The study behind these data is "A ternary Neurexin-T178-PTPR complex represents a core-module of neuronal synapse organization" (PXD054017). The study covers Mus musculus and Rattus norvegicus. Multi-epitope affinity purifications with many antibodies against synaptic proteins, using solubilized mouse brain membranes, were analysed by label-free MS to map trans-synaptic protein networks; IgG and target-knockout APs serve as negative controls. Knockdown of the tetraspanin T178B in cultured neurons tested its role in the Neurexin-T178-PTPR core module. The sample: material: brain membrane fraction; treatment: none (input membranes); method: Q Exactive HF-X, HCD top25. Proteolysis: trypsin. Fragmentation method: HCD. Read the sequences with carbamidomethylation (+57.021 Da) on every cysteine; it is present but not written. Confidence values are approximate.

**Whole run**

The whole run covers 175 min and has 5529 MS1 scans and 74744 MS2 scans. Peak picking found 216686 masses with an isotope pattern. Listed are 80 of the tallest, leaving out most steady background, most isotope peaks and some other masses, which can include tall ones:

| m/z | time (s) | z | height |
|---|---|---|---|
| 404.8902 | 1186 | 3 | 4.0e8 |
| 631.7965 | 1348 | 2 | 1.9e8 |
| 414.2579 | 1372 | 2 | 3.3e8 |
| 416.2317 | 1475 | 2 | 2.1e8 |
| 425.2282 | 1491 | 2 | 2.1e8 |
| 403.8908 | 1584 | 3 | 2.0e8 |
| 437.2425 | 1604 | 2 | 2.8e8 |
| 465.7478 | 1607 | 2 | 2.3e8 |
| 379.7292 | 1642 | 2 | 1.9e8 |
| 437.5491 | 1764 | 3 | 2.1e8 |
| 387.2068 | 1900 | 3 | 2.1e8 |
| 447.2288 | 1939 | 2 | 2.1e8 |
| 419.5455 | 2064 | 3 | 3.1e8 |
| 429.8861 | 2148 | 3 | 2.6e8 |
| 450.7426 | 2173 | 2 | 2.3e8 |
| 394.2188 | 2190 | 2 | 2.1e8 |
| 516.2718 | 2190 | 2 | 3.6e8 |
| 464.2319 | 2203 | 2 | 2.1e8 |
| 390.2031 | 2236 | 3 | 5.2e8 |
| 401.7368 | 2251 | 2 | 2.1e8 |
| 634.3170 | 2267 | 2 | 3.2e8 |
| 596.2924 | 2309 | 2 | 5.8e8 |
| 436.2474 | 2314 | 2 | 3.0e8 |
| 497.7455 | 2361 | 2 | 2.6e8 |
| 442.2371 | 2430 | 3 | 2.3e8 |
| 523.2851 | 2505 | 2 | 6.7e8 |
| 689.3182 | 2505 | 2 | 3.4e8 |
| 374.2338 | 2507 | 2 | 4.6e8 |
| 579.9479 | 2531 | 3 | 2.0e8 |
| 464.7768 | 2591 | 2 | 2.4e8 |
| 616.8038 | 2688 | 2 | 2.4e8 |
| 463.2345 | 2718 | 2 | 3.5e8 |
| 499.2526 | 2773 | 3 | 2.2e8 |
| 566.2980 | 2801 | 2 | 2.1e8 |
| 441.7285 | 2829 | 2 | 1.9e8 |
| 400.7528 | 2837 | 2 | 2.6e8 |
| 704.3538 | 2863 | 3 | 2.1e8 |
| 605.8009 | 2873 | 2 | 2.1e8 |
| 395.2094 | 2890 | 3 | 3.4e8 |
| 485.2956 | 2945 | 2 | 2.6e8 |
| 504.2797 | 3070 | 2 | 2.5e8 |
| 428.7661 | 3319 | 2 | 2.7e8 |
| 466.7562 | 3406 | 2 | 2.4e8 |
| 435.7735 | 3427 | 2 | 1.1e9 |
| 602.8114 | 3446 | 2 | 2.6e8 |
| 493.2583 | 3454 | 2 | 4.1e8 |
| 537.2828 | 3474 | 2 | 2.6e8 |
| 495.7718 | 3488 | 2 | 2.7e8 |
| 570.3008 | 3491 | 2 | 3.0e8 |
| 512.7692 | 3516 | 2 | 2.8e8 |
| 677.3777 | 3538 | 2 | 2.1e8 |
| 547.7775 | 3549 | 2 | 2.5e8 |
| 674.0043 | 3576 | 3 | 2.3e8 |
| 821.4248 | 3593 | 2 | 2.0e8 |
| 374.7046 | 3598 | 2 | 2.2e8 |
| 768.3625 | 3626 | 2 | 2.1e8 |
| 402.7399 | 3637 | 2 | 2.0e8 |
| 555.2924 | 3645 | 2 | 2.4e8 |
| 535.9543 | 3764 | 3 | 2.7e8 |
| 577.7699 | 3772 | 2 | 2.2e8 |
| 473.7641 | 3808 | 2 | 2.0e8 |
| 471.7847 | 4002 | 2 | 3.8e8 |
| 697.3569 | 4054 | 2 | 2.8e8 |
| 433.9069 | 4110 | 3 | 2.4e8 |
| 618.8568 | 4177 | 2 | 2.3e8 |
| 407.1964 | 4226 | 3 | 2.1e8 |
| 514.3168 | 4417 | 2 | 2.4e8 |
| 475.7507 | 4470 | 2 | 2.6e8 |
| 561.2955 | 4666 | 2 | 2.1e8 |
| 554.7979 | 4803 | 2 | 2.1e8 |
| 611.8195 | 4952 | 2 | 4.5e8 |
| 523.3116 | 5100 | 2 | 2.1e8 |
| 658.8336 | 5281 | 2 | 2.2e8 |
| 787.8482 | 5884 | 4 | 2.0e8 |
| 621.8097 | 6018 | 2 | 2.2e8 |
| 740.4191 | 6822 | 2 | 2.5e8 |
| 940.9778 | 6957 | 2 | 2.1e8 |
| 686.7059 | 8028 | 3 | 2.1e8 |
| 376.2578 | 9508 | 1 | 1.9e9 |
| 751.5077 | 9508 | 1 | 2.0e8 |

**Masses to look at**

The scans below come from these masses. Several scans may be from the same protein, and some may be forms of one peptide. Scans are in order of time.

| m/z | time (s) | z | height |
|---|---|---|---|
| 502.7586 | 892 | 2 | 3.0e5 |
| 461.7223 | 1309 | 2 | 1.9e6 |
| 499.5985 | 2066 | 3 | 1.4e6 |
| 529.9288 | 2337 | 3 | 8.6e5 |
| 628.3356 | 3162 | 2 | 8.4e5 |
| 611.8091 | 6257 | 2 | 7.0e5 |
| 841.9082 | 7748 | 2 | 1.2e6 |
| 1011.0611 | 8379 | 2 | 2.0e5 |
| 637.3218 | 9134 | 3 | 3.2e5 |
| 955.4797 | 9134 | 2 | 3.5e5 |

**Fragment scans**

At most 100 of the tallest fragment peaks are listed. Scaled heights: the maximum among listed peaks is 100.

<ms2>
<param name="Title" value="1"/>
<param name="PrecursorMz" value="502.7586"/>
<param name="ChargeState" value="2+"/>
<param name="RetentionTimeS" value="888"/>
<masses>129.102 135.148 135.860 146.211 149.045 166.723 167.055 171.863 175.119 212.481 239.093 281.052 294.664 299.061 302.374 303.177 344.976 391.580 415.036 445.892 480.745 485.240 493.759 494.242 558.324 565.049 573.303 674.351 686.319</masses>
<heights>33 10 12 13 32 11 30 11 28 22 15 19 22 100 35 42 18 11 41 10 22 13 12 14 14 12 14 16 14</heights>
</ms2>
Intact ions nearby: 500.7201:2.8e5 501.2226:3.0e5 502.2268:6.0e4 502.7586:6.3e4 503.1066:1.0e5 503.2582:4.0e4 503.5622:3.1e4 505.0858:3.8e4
Annotation: nothing assigned
Proposed peptide: none found

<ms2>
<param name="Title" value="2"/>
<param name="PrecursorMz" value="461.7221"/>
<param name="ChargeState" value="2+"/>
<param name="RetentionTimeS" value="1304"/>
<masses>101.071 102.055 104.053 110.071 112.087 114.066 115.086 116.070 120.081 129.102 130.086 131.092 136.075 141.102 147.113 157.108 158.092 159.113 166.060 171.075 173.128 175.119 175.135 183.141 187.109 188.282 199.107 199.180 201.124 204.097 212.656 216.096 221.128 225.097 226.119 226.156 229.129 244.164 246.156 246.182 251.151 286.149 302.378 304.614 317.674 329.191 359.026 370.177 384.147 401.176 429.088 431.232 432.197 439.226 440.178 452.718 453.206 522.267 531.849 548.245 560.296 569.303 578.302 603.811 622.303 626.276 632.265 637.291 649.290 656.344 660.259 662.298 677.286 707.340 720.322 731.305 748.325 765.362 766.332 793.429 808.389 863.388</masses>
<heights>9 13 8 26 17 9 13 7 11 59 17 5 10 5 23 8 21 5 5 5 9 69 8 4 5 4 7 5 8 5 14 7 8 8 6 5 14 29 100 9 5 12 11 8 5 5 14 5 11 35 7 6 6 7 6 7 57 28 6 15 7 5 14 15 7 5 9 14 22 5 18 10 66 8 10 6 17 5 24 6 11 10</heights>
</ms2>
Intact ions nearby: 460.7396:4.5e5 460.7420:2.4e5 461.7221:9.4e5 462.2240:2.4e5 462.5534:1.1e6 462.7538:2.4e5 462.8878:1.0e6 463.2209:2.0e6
Annotation: immonium E = 102.055; immonium R-NH3 = 112.087; immonium F = 120.081; y1-H2O = 157.108; y1-NH3 = 158.092; y1 = 175.119; y2-NH3 = 229.129; y2 = 246.156; b2 = 286.149; b3-NH3 = 384.147; b3 = 401.176; precursor-H2O++ = 452.718; precursor-NH3++ = 453.206; y4 = 522.267; b4 = 548.245; y5 = 637.291; a5 = 649.290; b5-NH3 = 660.259; b5 = 677.286; a6 = 720.322; b6-NH3 = 731.305; b6 = 748.325; y6 = 766.332
Proposed peptide: REDFEAR
Confidence: 99%

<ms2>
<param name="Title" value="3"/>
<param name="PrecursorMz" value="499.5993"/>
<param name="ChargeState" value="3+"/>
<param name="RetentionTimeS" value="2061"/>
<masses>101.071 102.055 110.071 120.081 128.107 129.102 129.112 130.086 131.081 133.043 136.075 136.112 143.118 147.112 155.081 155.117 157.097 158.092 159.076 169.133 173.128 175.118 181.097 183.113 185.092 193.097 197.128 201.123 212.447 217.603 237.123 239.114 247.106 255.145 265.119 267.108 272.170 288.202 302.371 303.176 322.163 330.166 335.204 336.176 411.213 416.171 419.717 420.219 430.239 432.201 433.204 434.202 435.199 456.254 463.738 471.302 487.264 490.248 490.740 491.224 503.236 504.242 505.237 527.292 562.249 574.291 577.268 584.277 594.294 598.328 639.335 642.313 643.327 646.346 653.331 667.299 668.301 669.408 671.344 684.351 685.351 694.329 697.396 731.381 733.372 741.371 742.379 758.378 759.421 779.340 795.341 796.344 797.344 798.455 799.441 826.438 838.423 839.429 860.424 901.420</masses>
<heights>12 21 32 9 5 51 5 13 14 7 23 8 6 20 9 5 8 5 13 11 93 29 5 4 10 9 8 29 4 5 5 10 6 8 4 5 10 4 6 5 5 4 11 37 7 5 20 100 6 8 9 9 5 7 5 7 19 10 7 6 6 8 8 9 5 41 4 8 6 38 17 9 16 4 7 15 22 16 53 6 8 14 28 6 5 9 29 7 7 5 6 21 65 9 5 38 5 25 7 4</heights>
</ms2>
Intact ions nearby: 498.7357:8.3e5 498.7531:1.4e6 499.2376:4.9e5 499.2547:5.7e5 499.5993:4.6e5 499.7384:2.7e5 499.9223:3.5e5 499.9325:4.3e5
Annotation: immonium E = 102.055; immonium R = 129.112; y1-NH3 = 158.092; y1 = 175.118; y2-NH3 = 255.145; y2 = 272.170; y7++ = 336.176; y4 = 430.239; int. LRGE = 456.254; y5 = 487.264; b5 = 527.292; y6 = 574.291; b6 = 598.328; y7-H2O = 653.331; a7 = 669.408; y7 = 671.344; b7 = 697.396; a8 = 798.455; b8 = 826.438
Proposed peptide: ALRGEAVEPSGGTPR
Confidence: 98%

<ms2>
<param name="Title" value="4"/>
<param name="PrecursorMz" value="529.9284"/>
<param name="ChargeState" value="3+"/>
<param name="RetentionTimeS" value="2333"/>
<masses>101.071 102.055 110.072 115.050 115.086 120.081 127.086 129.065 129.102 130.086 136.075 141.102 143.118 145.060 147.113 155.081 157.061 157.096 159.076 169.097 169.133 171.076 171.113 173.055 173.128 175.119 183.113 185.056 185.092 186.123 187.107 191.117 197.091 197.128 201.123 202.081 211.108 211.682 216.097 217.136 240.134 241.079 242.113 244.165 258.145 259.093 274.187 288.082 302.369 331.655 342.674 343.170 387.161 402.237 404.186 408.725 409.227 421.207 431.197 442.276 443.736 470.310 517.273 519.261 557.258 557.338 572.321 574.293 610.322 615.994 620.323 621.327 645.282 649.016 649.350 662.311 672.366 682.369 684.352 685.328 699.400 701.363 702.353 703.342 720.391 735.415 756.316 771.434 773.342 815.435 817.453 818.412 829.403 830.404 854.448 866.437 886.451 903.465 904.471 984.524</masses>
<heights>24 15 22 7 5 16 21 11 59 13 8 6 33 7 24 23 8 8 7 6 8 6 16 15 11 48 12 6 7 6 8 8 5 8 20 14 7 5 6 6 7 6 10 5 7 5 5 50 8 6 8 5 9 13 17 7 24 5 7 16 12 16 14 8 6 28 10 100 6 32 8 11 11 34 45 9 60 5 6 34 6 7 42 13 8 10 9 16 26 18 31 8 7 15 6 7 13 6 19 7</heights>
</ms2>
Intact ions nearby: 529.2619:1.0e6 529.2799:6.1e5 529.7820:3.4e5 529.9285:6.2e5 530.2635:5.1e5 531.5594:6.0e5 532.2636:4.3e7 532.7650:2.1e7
Annotation: immonium E = 102.055; y1-H2O = 129.102; y1-NH3 = 130.086; y1 = 147.113; a2 = 157.096; b2 = 185.092; y2-NH3 = 201.123; b3 = 242.113; y8++ = 443.736; b7 = 645.282; y14++ = 702.353
Proposed peptide: SPGASMNGLEEPSIAK
Confidence: 90%

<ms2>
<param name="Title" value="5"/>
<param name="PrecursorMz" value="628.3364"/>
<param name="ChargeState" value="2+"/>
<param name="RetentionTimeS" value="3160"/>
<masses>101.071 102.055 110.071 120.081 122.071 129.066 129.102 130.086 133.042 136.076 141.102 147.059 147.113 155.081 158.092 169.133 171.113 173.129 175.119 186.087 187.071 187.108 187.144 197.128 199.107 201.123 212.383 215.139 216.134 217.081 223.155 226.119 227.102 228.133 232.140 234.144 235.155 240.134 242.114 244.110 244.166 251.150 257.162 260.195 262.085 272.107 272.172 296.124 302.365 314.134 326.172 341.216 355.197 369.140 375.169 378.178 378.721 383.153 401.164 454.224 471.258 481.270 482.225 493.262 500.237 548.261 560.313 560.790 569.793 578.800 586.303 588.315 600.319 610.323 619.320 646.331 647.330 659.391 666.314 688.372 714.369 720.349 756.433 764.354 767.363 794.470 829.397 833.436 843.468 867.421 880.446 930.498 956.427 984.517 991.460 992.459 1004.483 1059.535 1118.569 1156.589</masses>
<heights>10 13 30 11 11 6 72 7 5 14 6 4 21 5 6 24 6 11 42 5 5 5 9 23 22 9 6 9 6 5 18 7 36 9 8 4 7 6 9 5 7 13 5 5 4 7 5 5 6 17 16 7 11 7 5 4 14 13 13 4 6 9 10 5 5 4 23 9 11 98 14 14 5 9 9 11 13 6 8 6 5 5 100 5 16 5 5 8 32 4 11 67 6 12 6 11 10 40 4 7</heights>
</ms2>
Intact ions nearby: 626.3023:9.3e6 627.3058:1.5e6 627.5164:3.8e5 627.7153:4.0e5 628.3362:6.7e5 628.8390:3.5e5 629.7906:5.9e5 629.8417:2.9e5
Annotation: immonium E = 102.055; y1-NH3 = 158.092; a2 = 169.133; int. IG = 171.113; y1 = 175.119; b2 = 197.128; int. PE-CO = 199.107; int. ES = 217.081; int. PE = 227.102; y2 = 232.140; int. PES-H2O = 296.124; int. PES = 314.134; b3 = 326.172; y8++ = 378.721; int. PESS = 401.164; b5-H2O = 482.225; b5 = 500.237; y6 = 560.313; y12-H2O++ = 569.793; y12++ = 578.800; y8 = 756.433; y9 = 843.468; y10 = 930.498; y11 = 1059.535; y12 = 1156.589
Proposed peptide: VPESSPVGSAIGR
Confidence: 99%

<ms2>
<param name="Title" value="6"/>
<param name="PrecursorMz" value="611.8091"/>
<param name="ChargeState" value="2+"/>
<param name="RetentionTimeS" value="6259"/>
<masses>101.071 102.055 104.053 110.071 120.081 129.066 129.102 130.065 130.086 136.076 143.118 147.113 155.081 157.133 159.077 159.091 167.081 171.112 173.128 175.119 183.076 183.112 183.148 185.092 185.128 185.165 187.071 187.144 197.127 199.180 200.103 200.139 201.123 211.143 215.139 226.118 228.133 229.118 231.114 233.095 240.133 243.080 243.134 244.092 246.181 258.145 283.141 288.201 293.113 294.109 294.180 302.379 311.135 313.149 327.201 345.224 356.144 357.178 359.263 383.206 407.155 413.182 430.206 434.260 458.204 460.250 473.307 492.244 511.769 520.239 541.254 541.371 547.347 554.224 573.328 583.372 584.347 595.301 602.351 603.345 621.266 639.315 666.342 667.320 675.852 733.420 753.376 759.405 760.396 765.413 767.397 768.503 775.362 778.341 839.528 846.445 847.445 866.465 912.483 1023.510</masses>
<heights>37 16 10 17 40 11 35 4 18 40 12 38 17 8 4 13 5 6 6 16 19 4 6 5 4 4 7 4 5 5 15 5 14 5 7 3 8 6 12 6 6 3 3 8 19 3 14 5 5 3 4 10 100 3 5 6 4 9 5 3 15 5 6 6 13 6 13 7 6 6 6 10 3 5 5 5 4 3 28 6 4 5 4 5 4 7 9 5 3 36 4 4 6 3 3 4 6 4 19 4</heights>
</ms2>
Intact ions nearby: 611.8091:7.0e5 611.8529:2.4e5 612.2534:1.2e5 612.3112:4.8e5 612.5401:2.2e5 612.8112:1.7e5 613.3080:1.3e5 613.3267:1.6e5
Annotation: immonium Q = 101.071; immonium E = 102.055; immonium F = 120.081; y1-H2O = 129.102; y1-NH3 = 130.086; immonium Y = 136.076; y1 = 147.113; a2 = 155.081; b2 = 183.076; int. AQ = 200.103; int. NI-CO = 200.139; int. NI = 228.133; int. EN = 244.092; y2 = 246.181; a3 = 283.141; int. YE = 293.113; b3-NH3 = 294.109; b3 = 311.135; int. NIV = 327.201; int. ENI = 357.178; y3 = 359.263; y6++ = 383.206; int. YEN = 407.155; a4 = 430.206; b4 = 458.204; y4 = 473.307; y8-H2O++ = 511.769; int. YENI = 520.239; int. FYEN = 554.224; y5 = 602.351; y5 iso1 = 603.345; b5 = 621.266; y6 = 765.413; y7 = 912.483; y8-NH3 = 1023.510
Proposed peptide: [Gln->pyro-Glu]-QAQFYENIVK
Confidence: 99%

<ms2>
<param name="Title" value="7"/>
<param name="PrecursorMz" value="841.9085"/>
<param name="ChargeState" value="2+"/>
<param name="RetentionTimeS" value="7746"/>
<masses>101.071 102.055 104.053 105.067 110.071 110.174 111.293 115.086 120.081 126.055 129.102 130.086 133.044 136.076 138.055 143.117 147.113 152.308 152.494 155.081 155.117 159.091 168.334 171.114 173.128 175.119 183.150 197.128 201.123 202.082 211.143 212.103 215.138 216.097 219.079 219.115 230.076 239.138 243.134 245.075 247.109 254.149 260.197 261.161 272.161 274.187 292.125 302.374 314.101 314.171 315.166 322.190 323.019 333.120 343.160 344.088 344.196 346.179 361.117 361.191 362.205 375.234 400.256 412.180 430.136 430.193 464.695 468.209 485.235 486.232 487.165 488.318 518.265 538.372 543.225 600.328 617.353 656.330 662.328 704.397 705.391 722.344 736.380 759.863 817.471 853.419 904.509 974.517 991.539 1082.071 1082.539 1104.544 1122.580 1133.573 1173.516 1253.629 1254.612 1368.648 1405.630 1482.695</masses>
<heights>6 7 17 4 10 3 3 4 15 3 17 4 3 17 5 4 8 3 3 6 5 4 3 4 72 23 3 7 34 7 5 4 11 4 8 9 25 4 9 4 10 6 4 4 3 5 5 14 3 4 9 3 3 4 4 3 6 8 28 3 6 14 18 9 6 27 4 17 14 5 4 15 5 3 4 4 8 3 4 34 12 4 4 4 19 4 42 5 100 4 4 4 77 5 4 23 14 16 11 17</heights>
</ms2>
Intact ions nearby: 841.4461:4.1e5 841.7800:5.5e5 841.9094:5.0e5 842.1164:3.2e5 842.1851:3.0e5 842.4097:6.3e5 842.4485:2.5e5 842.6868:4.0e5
Annotation: immonium E = 102.055; immonium M = 104.053; a2 = 173.128; y1 = 175.119; int. LT-H2O = 197.128; b2 = 201.123; int. ND-CO = 202.082; int. LT = 215.138; int. MS = 219.079; int. ND = 230.076; int. EL = 243.134; y2 = 274.187; b3 = 315.166; int. IND = 343.160; int. NDM = 361.117; y3 = 375.234; b4-H2O = 412.180; b4 = 430.193; y4 = 488.318; b5-H2O = 543.225; y5-NH3 = 600.328; y6 = 704.397; y6 iso1 = 705.391; y7 = 817.471; y8 = 904.509; y9-NH3 = 974.517; y9 = 991.539; y10 = 1122.580; y11 = 1253.629; y11 iso1 = 1254.612; y12 = 1368.648; y13 = 1482.695
Proposed peptide: SINDMMSSLSELTVR
Confidence: 99%

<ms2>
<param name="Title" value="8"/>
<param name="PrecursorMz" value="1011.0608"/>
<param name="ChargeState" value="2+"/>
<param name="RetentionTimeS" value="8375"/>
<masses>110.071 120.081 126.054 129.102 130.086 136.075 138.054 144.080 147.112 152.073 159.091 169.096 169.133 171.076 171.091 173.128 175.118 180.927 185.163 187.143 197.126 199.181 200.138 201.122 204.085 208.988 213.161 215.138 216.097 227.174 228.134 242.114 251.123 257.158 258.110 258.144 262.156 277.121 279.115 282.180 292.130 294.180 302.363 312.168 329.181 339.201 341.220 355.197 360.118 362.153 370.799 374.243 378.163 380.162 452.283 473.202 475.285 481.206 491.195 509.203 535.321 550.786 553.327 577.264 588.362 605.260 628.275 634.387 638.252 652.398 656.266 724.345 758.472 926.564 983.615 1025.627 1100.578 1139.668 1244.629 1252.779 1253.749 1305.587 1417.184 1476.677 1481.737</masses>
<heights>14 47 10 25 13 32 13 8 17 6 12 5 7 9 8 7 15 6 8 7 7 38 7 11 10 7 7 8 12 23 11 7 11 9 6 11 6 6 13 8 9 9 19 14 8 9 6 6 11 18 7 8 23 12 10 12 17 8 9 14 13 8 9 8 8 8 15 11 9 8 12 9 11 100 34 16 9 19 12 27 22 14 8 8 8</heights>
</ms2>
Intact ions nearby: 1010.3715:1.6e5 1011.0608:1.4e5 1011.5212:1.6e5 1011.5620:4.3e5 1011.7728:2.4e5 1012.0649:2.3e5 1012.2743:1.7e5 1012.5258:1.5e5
Annotation: immonium F = 120.081; y1-H2O = 129.102; y1-NH3 = 130.086; y1 = 147.112; a2 = 251.123; y2-H2O = 257.158; y2-NH3 = 258.144; b2 = 279.115; int. TVQ = 329.181; int. PAGL = 339.201; int. ILN = 341.220; b3-H2O = 362.153; y3 = 374.243; int. FTE = 378.163; b3 = 380.162; int. PAGLL = 452.283; y4 = 475.285; a4 = 481.206; b4-H2O = 491.195; b4 = 509.203; int. PAGLLT = 553.327; y5 = 588.362; a5 = 628.275; b5-H2O = 638.252; b5 = 656.266; y7 = 758.472; y9 = 926.564; y10 = 1025.627; y11 = 1139.668
Proposed peptide: MFTEFILNVPAGLLTVQK
Confidence: 99%

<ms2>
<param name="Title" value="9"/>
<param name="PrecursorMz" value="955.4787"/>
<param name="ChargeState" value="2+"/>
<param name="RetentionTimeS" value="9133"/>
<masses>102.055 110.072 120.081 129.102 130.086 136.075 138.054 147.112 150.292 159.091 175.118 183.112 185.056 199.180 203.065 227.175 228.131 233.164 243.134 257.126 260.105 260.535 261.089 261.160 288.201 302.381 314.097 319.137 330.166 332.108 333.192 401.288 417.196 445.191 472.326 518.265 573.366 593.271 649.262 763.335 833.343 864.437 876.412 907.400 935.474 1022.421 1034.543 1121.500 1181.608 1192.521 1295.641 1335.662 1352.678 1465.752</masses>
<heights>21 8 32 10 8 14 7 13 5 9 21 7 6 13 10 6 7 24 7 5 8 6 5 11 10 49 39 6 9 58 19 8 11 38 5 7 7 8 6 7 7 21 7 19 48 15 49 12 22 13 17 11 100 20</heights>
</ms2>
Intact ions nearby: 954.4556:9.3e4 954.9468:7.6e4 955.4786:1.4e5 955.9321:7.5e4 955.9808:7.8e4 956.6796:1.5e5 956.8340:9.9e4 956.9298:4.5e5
Annotation: immonium E = 102.055; immonium F = 120.081; y1 = 175.118; b2-H2O = 185.056; int. LI-CO = 199.180; b2 = 203.065; int. LI = 227.175; int. EL = 243.134; y2 = 288.201; b3-H2O = 314.097; int. GNF = 319.137; int. SEL = 330.166; b3 = 332.108; y3 = 401.288; a4 = 417.196; b4 = 445.191; y4 = 472.326; y5 = 573.366; y7 = 864.437; b8 = 876.412; y8 = 935.474; y9 = 1034.543; y10 = 1181.608; y11 = 1295.641; y12-NH3 = 1335.662; y12 = 1352.678; y13 = 1465.752
Proposed peptide: DSELIGNFVACMTAILR
Confidence: 99%

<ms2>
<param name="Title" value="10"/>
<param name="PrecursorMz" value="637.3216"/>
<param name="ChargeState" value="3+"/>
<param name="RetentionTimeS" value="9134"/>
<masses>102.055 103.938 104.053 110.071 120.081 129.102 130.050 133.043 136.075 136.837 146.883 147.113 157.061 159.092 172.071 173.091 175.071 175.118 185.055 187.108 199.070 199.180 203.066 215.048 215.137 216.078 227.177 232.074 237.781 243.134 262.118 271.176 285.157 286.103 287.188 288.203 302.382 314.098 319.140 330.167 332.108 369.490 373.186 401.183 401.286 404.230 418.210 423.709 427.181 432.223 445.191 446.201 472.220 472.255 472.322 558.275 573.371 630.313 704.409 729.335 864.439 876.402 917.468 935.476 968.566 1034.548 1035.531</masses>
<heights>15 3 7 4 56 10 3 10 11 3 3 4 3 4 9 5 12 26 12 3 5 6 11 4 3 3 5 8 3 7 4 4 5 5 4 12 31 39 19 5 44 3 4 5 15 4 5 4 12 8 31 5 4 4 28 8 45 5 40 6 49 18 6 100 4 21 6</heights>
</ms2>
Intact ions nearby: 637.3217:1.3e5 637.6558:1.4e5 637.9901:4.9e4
The same neutral mass as scan 9, in a different charge state and at about the same time. Recurring here: scan 9's y1, y2, y3, y4, y5, y7, y8 and y9.
Annotation: immonium E = 102.055; immonium M = 104.053; immonium F = 120.081; immonium C(cam) = 133.043; int. GN = 172.071; int. TA = 173.091; a2 = 175.071; y1 = 175.118; b2-H2O = 185.055; int. LI-CO = 199.180; b2 = 203.066; int. EL-CO = 215.137; int. LI = 227.177; int. AC = 232.074; int. EL = 243.134; int. NF = 262.118; y2-NH3 = 271.176; int. IGN = 285.157; y5++ = 287.188; y2 = 288.203; b3-H2O = 314.098; int. GNF = 319.140; int. SEL = 330.167; b3 = 332.108; y3 = 401.286; int. GNFV = 418.210; b4-H2O = 427.181; int. IGNF = 432.223; b4 = 445.191; b4 iso1 = 446.201; y4 = 472.322; b5 = 558.275; y5 = 573.371; y6 = 704.409; b7 = 729.335; y7 = 864.439; b8 = 876.402; y8-H2O = 917.468; y8 = 935.476; y9 = 1034.548
Proposed peptide: DSELIGNFVACMTAILR
Confidence: 99%

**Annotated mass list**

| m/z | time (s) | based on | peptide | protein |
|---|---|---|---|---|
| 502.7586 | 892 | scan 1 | unknown | - |
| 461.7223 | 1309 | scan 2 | REDFEAR | Dock1 (or a close relative) |
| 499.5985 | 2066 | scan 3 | ALRGEAVEPSGGTPR | Mical3 |
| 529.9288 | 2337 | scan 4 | SPGASMNGLEEPSIAK | Mical3 |
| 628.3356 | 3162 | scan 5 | VPESSPVGSAIGR | Cdh12 |
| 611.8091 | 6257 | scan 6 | [Gln->pyro-Glu]-QAQFYENIVK | Dock1 |
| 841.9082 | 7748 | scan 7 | SINDMMSSLSELTVR | Dock1 |
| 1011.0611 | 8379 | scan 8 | MFTEFILNVPAGLLTVQK | Dock1 |
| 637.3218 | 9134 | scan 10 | DSELIGNFVACMTAILR | Dock1 |
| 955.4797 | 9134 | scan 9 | DSELIGNFVACMTAILR | Dock1 |

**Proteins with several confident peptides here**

- Scans 2, 6, 7, 8, 9 and 10: 5 peptides of Dedicator of cytokinesis protein 1 (Dock1, Q8BUR4). These scans cover residues 778-792, 820-837, 924-940, 1321-1330 and 1367-1373 of its 1865 residues. 1 of the peptides could also come from a close relative.
- Scans 3 and 4: 2 peptides of F-actin monooxygenase (Mical3, A0A8I5Y064, Rattus norvegicus). These scans cover residues 867-882 and 1923-1937 of its 2069 residues.